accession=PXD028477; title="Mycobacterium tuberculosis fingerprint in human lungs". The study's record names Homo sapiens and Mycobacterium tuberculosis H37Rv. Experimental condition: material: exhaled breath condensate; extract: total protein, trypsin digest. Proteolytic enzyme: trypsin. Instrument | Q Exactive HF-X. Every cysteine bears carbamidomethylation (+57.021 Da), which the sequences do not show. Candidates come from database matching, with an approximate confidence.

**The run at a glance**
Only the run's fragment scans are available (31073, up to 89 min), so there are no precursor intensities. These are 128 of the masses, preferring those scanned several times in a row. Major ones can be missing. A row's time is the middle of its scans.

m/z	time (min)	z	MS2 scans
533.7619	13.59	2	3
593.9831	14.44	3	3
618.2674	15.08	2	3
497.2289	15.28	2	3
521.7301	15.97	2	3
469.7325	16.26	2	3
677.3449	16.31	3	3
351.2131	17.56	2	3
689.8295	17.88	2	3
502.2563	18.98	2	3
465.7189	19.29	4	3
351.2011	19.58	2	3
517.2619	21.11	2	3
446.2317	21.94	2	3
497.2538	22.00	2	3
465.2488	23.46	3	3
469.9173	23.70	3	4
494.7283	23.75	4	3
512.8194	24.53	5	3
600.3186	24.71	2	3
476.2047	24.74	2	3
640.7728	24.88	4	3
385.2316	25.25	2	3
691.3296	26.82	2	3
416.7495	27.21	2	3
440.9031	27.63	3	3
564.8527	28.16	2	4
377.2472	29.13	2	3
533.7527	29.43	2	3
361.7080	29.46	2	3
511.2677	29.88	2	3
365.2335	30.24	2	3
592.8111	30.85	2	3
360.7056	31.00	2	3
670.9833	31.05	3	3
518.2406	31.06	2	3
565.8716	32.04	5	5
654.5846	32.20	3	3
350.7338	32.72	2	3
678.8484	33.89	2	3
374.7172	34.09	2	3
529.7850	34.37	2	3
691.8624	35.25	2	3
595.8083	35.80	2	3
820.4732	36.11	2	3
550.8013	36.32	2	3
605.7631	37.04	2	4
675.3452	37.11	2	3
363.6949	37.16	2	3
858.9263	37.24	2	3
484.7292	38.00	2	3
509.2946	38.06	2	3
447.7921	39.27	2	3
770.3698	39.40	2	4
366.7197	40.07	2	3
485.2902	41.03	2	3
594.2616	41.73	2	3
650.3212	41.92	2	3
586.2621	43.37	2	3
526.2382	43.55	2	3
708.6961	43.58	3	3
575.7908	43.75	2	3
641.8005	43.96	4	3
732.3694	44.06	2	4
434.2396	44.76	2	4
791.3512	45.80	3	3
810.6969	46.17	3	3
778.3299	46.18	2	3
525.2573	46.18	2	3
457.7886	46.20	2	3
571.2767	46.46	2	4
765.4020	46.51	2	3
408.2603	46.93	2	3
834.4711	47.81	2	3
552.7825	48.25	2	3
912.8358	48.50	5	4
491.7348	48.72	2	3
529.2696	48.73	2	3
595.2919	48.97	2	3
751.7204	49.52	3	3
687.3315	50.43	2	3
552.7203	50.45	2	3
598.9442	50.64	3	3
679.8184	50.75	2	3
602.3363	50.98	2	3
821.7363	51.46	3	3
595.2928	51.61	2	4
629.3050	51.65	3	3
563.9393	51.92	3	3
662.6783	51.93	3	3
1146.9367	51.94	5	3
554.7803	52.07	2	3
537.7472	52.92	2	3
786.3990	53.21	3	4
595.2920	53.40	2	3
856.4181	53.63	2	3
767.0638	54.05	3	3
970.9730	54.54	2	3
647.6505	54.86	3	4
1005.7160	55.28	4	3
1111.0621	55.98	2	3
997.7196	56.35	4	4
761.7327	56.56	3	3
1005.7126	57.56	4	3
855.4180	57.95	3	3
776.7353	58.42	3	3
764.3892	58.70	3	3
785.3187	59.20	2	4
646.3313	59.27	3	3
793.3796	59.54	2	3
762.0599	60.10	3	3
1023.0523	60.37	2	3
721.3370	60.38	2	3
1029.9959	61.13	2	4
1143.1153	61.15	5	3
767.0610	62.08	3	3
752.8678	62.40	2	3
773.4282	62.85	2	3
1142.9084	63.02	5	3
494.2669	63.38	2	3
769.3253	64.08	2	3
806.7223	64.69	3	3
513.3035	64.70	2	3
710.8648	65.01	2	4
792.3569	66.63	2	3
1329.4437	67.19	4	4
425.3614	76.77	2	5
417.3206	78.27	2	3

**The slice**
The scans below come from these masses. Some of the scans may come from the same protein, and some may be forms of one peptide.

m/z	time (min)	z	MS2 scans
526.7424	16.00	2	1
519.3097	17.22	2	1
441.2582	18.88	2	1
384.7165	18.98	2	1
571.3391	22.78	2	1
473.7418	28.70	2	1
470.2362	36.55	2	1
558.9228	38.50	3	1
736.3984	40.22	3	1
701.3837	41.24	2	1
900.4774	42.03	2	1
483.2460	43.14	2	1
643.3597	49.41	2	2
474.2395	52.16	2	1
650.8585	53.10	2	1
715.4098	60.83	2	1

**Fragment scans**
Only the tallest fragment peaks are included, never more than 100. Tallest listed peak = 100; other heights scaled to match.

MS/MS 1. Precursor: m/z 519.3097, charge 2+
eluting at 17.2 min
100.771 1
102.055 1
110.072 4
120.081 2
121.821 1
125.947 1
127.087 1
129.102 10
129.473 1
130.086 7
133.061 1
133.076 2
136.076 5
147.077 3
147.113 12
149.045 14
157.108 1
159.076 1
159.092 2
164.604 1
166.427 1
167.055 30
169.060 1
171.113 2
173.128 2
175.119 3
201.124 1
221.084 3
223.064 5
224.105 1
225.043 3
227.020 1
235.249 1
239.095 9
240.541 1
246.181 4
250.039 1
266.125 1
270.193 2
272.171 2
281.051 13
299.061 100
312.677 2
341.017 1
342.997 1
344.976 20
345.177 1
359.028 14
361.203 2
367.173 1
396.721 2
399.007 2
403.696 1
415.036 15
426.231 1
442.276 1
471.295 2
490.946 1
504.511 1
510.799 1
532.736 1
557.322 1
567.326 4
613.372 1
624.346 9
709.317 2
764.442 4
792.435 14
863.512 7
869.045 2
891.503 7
Labelled peaks: y1 +K at 147.113; y2 +V at 246.181; y5 +GPA at 471.295; b2 +RL at 270.193; b5 +PAE at 567.326; b6 +G at 624.346; b6 2+ at 312.677; b7 2+ +P at 361.203; b8 +A at 792.435; b8 2+ at 396.721; b9 +V at 891.503; y1-H2O at 129.102; y1-NH3 at 130.086; a8 at 764.442; a9 at 863.512; precursor-NH3 2+ at 510.799; immonium E at 102.055
Best match: RLPAEGPAVK, 99%

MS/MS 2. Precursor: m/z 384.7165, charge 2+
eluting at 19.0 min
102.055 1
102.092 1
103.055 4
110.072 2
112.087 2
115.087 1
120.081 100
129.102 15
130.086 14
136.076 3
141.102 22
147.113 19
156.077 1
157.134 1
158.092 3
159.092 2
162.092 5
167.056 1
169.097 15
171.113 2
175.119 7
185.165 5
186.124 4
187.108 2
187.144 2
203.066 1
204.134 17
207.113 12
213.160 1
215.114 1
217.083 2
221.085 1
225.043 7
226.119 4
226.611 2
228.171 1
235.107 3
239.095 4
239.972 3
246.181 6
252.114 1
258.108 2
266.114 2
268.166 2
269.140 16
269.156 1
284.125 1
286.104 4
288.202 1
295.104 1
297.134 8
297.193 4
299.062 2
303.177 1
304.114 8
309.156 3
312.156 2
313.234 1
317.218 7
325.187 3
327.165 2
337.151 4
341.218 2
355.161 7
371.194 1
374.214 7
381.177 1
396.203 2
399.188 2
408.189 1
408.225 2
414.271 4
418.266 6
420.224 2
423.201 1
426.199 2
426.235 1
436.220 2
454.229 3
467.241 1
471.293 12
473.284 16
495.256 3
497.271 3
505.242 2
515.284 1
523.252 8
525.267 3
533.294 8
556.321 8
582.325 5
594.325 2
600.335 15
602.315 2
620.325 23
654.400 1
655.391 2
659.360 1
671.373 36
Against scan 1, this peptide measures about 269.19 Da lighter. The peaks in common include scan 1's y1, y2 and y5. Shifted by that mass: scan 1's b6 to 355.161 (b4 here), b8 to 523.252 (b6 here).
Labelled peaks: y1 +K at 147.113; y2 +V at 246.181; y3 +A at 317.218; y4 +P at 414.271; y5 +G at 471.293; y6 +E at 600.335; y7 +A at 671.373; b2 +PA at 169.097; b4 +EG at 355.161; b6 +PA at 523.252; y1-H2O at 129.102; y1-NH3 at 130.086; y2-H2O at 228.171; y6-H2O at 582.325; b4-H2O at 337.151; b6-H2O at 505.242; a2 at 141.102; a4 at 327.165; a6 at 495.256; internal GPA at 226.119; internal AEG at 258.108; internal EGP-H2O at 266.114; internal PAV at 268.166; internal EGP at 284.125; internal GPAV at 325.187; immonium E at 102.055
Best match: PAEGPAVK, 99%

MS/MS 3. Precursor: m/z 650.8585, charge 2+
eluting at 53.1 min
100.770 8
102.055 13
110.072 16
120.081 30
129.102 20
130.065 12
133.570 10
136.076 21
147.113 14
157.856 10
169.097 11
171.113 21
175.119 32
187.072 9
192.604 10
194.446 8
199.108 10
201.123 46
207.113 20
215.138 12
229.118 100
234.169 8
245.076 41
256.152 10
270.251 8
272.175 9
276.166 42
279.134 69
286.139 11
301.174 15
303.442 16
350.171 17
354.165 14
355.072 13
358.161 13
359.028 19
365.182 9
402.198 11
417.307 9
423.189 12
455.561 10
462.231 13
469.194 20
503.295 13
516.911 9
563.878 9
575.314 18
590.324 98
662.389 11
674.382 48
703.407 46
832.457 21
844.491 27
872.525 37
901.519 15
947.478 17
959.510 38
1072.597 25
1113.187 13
Labelled peaks: y1 +R at 175.119; y2 +T at 276.166; y4 +AD at 462.231; y5 +L at 575.314; y6 +V at 674.382; y8 +GI at 844.491; y9 +D at 959.510; y10 +L at 1072.597; b2 +VE at 229.118; a2 at 201.123; internal LDG at 286.139; internal ELD at 358.161; immonium E at 102.055
Best match: VELDGIVLADTR, 99%

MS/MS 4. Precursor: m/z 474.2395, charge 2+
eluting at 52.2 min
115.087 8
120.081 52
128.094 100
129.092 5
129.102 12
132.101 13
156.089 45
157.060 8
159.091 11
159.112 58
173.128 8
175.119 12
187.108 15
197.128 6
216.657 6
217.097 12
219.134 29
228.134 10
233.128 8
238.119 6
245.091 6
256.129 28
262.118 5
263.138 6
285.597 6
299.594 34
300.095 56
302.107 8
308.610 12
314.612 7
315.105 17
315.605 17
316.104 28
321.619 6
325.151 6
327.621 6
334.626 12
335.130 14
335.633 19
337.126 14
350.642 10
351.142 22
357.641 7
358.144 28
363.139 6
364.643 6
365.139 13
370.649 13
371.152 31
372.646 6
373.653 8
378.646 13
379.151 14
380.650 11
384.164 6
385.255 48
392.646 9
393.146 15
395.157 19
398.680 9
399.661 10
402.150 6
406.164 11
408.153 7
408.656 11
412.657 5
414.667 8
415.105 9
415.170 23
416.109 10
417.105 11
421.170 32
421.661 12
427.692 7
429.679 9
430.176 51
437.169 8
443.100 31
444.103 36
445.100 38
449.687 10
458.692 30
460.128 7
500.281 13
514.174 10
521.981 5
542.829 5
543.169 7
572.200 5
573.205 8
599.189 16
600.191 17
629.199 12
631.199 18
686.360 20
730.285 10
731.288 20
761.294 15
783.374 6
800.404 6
Labelled peaks: y1 +R at 175.119; y3 +PL at 385.255; y4 +D at 500.281; y5 +W at 686.360; y6 +N at 800.404; b2 +FN at 262.118; y6-NH3 at 783.374; b2-NH3 at 245.091; immonium F at 120.081; immonium W at 159.091
Best match: FNWDPLR, 90%

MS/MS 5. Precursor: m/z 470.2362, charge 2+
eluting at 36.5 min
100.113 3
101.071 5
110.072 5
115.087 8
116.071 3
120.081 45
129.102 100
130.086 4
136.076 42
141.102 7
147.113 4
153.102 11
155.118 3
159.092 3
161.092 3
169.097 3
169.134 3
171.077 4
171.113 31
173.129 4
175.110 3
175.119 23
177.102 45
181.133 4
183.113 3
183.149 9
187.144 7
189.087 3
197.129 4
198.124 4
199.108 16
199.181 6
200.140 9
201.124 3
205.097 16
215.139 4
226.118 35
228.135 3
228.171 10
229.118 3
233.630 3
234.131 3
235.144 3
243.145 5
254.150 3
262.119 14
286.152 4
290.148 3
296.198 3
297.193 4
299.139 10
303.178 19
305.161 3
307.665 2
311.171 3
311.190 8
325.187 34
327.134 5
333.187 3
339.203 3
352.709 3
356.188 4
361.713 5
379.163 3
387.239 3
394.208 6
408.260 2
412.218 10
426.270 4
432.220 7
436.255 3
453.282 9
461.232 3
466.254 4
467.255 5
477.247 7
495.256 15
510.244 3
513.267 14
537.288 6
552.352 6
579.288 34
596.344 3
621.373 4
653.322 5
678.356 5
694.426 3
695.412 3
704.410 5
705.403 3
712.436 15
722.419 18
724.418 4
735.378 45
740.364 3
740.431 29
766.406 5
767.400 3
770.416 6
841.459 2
Labelled peaks: y1 +R at 175.119; y2 +Q at 303.178; y3 +E at 432.220; y4 +F at 579.288; y4 2+ at 290.148; y5 +V at 678.356; y6 +G at 735.378; b2 +GF at 205.097; b3 +G at 262.119; y2-NH3 at 286.152; a2 at 177.102; precursor-H2O 2+ at 461.232; immonium Q at 101.071; immonium F at 120.081
Best match: GFGVFEQR, 99%

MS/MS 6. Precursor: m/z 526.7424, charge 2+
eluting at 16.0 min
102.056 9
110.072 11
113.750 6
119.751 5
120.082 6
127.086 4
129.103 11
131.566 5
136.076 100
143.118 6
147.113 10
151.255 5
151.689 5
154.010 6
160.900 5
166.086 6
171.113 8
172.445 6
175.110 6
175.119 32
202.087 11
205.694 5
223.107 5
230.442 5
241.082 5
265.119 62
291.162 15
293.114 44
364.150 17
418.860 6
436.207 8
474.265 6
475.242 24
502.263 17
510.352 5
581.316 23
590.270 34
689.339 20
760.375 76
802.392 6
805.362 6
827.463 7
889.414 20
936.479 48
Labelled peaks: y1 +R at 175.119; y3 +YH at 475.242; y4 +D at 590.270; y5 +V at 689.339; y6 +A at 760.375; y7 +E at 889.414; b2 +YE at 293.114; b3 +A at 364.150; y7-H2O 2+ at 436.207; a2 at 265.119; internal AV-CO at 143.118; internal AV at 171.113; immonium E at 102.056; immonium H at 110.072; immonium Y at 136.076
Best match: YEAVDYHR, 99%

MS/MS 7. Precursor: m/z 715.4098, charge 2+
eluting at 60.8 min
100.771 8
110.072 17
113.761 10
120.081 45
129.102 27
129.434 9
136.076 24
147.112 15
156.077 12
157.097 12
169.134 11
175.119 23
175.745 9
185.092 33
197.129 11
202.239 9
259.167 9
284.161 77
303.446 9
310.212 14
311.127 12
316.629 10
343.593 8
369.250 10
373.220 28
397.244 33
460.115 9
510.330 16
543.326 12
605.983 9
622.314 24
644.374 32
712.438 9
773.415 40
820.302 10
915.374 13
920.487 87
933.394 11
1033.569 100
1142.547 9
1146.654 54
Labelled peaks: y1 +R at 175.119; y3 +PT at 373.220; y5 +GI at 543.326; y6 +T at 644.374; y7 +E at 773.415; y8 +F at 920.487; y9 +L at 1033.569; y10 +L at 1146.654; b2 +SP at 185.092; b3 +V at 284.161; b4 +L at 397.244; b5 +L at 510.330; a2 at 157.097; a4 at 369.250; internal PV-CO at 169.134; internal PV at 197.129; internal PVL at 310.212; immonium F at 120.081
Best match: SPVLLFETGIPTR, 99%

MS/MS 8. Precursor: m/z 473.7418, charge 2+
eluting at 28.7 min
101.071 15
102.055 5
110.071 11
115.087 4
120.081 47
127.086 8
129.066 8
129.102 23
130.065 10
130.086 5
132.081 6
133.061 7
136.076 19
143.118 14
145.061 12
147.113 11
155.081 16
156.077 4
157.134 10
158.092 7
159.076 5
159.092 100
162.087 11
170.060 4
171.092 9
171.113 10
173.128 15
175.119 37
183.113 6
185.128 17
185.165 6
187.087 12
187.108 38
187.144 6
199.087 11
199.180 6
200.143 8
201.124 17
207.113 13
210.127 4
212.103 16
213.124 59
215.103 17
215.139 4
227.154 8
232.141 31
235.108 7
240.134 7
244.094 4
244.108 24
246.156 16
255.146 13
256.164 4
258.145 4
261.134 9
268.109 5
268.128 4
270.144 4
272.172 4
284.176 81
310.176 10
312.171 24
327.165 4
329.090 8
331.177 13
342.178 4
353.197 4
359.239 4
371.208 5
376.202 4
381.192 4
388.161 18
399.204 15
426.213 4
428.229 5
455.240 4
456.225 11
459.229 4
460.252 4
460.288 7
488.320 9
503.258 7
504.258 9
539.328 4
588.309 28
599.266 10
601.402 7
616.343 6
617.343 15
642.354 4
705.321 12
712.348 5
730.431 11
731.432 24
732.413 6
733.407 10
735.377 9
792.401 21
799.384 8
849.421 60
Labelled peaks: y1 +R at 175.119; y2 +G at 232.141; y4 +LD at 460.252; y6 +GA at 588.309; y7 +F at 735.377; y8 +G at 792.401; y9 +G at 849.421; b2 +PG at 155.081; b3 +G at 212.103; y1-NH3 at 158.092; a2 at 127.086; immonium F at 120.081
Best match: PGGFGALDGR, 99%

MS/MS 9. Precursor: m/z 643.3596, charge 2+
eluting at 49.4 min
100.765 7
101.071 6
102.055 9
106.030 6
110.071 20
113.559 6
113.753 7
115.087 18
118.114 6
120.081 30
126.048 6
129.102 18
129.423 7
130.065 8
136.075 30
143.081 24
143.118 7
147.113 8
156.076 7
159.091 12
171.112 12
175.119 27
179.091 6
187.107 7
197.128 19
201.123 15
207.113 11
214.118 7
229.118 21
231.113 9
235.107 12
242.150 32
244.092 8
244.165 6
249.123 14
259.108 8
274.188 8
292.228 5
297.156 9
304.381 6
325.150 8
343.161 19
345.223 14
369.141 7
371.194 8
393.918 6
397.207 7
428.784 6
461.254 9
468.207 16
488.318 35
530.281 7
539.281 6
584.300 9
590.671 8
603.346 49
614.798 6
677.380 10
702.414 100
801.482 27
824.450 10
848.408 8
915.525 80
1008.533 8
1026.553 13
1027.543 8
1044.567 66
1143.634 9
Labelled peaks: y1 +R at 175.119; y2 +V at 274.188; y4 +TI at 488.318; y5 +D at 603.346; y6 +V at 702.414; y7 +V at 801.482; y8 +N at 915.525; y9 +E at 1044.567; y10 +V at 1143.634; b2 +AA at 143.081; b3 +V at 242.150; b4 +E at 371.194; b6 +NV at 584.300; y9-H2O at 1026.553; y9-NH3 at 1027.543; b5-NH3 at 468.207; a2 at 115.087; internal AV-CO at 143.118; internal AV at 171.112; internal VE-CO at 201.123; internal NV at 214.118; internal VE at 229.118; internal EN at 244.092; internal VEN-H2O at 325.150; internal VEN at 343.161; immonium E at 102.055
Best match: AAVENVVDTIVR, 99%

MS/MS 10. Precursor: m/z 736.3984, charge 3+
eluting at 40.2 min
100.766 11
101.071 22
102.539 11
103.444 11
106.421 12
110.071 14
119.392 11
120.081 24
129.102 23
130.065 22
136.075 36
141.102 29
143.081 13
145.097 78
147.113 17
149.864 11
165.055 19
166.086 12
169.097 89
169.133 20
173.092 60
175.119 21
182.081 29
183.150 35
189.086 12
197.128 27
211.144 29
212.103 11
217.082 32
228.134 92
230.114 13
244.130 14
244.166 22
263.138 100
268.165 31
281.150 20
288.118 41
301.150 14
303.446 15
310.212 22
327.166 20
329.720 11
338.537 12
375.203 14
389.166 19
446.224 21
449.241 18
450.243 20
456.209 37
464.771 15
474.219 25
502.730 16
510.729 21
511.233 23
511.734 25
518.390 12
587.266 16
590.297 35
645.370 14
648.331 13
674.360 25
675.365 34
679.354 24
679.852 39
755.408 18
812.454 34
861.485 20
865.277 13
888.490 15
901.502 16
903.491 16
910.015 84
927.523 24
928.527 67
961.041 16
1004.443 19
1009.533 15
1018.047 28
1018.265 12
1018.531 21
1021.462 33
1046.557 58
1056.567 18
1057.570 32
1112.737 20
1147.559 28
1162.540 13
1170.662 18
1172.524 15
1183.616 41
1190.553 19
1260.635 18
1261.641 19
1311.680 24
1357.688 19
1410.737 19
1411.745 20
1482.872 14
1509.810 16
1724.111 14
Labelled peaks: y1 +R at 175.119; y5 at 645.370; y8 +TAA at 888.490; y10 +GT at 1046.557; y11 +H at 1183.616; y12 +Q at 1311.680; y13 +V at 1410.737; y14 +V at 1509.810; y14 2+ at 755.408; y16 2+ +VL at 861.485; y17 2+ +P at 910.015; y19 2+ +DT at 1018.047; b2 +TA at 173.092; b3 +D at 288.118; b4 +T at 389.166; y17-NH3 2+ at 901.502; y19-NH3 2+ at 1009.533; a2 at 145.097; internal TAA at 244.130; internal PVL at 310.212; immonium Q at 101.071; immonium H at 110.071; y13 isotope at 1411.745
Best match: TADTPVLVVQHGTTAAQQTLR, 99%
Probably co-isolated: AASAIEPTVNVIER (2+, m/z 735.40): b2 at 143.081; b3 at 230.114; b4 at 301.150; y8 at 927.523; y9 at 1056.567

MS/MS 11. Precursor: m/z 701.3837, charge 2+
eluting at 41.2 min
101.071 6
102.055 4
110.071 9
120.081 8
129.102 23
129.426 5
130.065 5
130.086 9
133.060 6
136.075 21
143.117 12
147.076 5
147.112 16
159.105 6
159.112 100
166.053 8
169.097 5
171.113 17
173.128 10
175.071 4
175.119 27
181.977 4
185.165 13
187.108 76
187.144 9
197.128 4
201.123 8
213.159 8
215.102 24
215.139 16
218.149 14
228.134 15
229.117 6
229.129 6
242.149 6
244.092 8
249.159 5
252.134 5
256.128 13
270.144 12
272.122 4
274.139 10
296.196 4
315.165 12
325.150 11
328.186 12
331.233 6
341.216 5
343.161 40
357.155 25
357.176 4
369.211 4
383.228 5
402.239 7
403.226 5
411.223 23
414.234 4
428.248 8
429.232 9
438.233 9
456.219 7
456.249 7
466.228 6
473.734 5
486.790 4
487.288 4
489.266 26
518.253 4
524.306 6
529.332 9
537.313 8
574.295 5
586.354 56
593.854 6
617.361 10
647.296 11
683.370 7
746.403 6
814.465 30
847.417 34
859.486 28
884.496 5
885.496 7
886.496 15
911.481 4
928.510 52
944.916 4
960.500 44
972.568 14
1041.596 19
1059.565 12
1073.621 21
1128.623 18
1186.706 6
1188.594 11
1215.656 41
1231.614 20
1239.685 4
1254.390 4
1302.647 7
Labelled peaks: y1 +K at 147.112; y2 +A at 218.149; y3 +L at 331.233; y5 +PT at 529.332; y6 +G at 586.354; y8 +LD at 814.465; y9 +N at 928.510; y10 +L at 1041.596; y11 +S at 1128.623; y12 +S at 1215.656; b2 +SV at 187.108; b3 +S at 274.139; y1-H2O at 129.102; y1-NH3 at 130.086; y2-NH3 at 201.123; y9-NH3 at 911.481; b2-H2O at 169.097; b3-H2O at 256.128; b4-H2O at 343.161; b5-H2O at 456.249; b7-H2O at 683.370; a2 at 159.112; internal SLN at 315.165; internal LNL at 341.216; internal GPTL at 369.211; internal PTLA at 383.228; internal SLNL at 428.248
Best match: SVSSLNLDGPTLAK, 99%

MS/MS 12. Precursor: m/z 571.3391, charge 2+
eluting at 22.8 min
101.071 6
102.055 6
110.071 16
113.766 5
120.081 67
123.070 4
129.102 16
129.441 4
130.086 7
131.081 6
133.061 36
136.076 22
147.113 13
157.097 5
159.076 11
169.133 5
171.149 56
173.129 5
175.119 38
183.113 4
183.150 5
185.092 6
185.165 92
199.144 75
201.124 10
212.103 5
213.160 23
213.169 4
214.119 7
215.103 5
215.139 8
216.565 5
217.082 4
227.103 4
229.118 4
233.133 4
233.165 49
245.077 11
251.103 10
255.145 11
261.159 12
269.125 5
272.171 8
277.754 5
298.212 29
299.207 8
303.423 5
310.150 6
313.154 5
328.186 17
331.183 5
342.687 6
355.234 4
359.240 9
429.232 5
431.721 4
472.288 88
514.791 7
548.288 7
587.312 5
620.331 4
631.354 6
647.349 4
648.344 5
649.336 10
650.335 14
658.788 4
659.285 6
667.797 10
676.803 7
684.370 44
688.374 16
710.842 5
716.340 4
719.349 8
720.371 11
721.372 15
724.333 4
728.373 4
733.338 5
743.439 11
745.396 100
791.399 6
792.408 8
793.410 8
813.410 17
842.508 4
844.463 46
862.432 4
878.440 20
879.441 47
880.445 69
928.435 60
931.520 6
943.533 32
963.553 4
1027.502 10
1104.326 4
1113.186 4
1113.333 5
Labelled peaks: y1 +R at 175.119; y6 at 631.354; y7 +G at 688.374; y8 +G at 745.396; y9 +V at 844.463; y10 +V at 943.533; b2 +VV at 199.144; b3 +V at 298.212; y8-NH3 at 728.373; a2 at 171.149; internal VGG at 214.119; internal VVVG at 355.234; immonium Q at 101.071
Best match: VVVVGGGTVAQR, 99%

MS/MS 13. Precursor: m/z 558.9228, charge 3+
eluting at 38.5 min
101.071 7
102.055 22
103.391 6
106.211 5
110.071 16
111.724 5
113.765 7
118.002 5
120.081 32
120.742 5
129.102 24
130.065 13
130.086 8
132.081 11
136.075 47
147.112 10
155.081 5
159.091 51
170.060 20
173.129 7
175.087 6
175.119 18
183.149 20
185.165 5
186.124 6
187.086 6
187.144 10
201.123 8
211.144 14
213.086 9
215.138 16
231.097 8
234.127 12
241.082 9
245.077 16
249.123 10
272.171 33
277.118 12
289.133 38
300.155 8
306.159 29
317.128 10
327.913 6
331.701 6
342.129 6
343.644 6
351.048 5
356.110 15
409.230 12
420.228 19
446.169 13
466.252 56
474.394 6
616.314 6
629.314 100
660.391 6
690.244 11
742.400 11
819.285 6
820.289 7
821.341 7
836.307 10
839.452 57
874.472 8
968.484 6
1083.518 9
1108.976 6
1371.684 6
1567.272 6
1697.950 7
Labelled peaks: y1 +R at 175.119; y2 +P at 272.171; y3 +H at 409.230; y4 +G at 466.252; y5 +Y at 629.314; y6 +I at 742.400; y7 +P at 839.452; y7 2+ at 420.228; y8 +E at 968.484; y9 +D at 1083.518; b6 at 836.307; a2 at 306.159; internal PI-CO at 183.149; internal PI at 211.144; internal ED at 245.077; internal FE-CO at 249.123; internal FE at 277.118; internal DEP at 342.129; immonium E at 102.055; immonium H at 110.071; immonium F at 120.081; immonium Y at 136.075; immonium W at 159.091
Best match: WFEEDEPIYGHPR, 99%

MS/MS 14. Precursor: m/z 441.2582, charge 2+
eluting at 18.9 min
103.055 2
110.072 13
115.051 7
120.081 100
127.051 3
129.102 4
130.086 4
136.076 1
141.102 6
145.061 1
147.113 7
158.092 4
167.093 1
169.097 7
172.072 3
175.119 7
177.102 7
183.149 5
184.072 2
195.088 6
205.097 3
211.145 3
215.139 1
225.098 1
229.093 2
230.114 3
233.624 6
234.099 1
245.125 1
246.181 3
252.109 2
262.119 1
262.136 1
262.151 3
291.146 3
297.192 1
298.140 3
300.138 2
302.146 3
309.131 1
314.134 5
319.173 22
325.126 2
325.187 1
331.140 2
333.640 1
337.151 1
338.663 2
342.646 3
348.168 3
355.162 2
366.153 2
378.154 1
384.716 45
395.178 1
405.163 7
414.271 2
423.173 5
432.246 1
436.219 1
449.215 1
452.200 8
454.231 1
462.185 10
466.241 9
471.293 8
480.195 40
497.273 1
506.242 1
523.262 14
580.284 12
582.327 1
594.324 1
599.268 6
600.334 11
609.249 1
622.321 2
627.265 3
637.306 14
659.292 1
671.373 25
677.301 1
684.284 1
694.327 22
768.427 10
Compared with scan 2, the neutral mass is about 113.08 Da heavier. Shared peaks include scan 2's y1, y2, y4, y5, y6 and y7.
Labelled peaks: y1 +K at 147.113; y2 +V at 246.181; y4 +PA at 414.271; y5 +G at 471.293; y6 +E at 600.334; y7 +A at 671.373; y8 +P at 768.427; y8 2+ at 384.716; b2 +LP at 211.145; y1-H2O at 129.102; y1-NH3 at 130.086; y6-H2O at 582.327; a2 at 183.149; internal PAE at 298.140; internal GPAV at 325.187; internal PAEG at 355.162
Best match: LPAEGPAVK, 99%

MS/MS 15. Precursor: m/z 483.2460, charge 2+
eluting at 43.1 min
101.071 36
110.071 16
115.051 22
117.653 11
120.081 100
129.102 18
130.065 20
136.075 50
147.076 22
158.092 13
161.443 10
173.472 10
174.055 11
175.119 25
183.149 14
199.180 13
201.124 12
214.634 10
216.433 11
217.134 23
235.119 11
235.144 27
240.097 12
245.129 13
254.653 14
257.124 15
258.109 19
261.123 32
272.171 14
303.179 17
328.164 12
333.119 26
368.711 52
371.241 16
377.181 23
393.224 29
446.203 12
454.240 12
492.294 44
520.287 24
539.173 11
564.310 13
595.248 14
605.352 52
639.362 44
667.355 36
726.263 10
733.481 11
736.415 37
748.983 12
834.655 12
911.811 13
Labelled peaks: y1 +R at 175.119; y3 +FA at 393.224; y4 +V at 492.294; y5 +F at 639.362; y6 +P at 736.415; y6 2+ at 368.711; b2 +GG at 115.051; y1-NH3 at 158.092; immonium F at 120.081
Best match: GGDPFVFAR, 99%

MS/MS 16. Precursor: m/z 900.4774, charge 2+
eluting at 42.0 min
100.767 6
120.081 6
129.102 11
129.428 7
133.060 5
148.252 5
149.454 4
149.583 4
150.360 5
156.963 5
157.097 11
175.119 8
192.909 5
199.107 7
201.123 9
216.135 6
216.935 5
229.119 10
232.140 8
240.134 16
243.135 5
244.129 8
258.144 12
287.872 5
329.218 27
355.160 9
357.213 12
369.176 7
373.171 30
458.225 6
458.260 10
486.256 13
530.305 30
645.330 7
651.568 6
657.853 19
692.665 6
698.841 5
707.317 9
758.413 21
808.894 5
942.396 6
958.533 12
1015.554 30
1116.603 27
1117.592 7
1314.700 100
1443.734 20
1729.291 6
Labelled peaks: y1 +R at 175.119; y5 at 530.305; y6 +D at 645.330; y7 +L at 758.413; y9 +TV at 958.533; y10 +G at 1015.554; y11 +T at 1116.603; y13 +PT at 1314.700; y13 2+ at 657.853; y14 +E at 1443.734; b2 +IS at 201.123; b3 +G at 258.144; b4 +V at 357.213; b5 +E at 486.256; b3-H2O at 240.134; a4 at 329.218; a5 at 458.260; internal GV-CO at 129.102; internal GV at 157.097; internal PT at 199.107; internal VE at 229.119; internal SGV at 244.129; internal SGVE at 373.171; internal PTTGT at 458.225
Best match: ISGVEPTTGTVLDAGVQR, 99%

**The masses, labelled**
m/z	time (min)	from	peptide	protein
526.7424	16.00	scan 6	YEAVDYHR	Probable conserved ATP-binding protein ABC transporter (I6YF11)
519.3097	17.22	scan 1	RLPAEGPAVK	hupB
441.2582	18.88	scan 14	LPAEGPAVK	hupB
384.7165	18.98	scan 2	PAEGPAVK	hupB
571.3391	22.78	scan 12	VVVVGGGTVAQR	cysG
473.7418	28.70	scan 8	PGGFGALDGR	cut6
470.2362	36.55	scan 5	GFGVFEQR	hupB
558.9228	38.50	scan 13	WFEEDEPIYGHPR	Conserved protein (O53404)
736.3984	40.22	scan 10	TADTPVLVVQHGTTAAQQTLR	cysG
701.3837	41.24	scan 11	SVSSLNLDGPTLAK	pstS3
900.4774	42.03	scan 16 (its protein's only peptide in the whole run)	ISGVEPTTGTVLDAGVQR	Probable conserved Mce associated protein (O07421) (rests on one peptide)
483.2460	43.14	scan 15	GGDPFVFAR	cysG
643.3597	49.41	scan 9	AAVENVVDTIVR	hupB
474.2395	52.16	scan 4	FNWDPLR	Conserved protein (O53404)
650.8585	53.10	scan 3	VELDGIVLADTR	Conserved protein (O53404)
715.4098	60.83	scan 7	SPVLLFETGIPTR	Conserved protein (O53404)

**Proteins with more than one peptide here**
- Scans 1, 2, 5, 9 and 14: 5 peptides of DNA-binding protein HupB (hupB, P9WMK7, Mycobacterium tuberculosis). These scans cover residues 25-36, 48-55 and 96-105 of its 216 residues.
- Scans 3, 4, 7 and 13: 4 peptides of Conserved protein (Rv1056, O53404, Mycobacterium tuberculosis). These scans cover residues 108-127 and 144-168 of its 254 residues.
- Scans 10, 12 and 15: 3 peptides of uroporphyrinogen-III C-methyltransferase (cysG, I6X5I7, Mycobacterium tuberculosis). These scans cover residues 17-28, 245-253 and 347-367 of its 405 residues.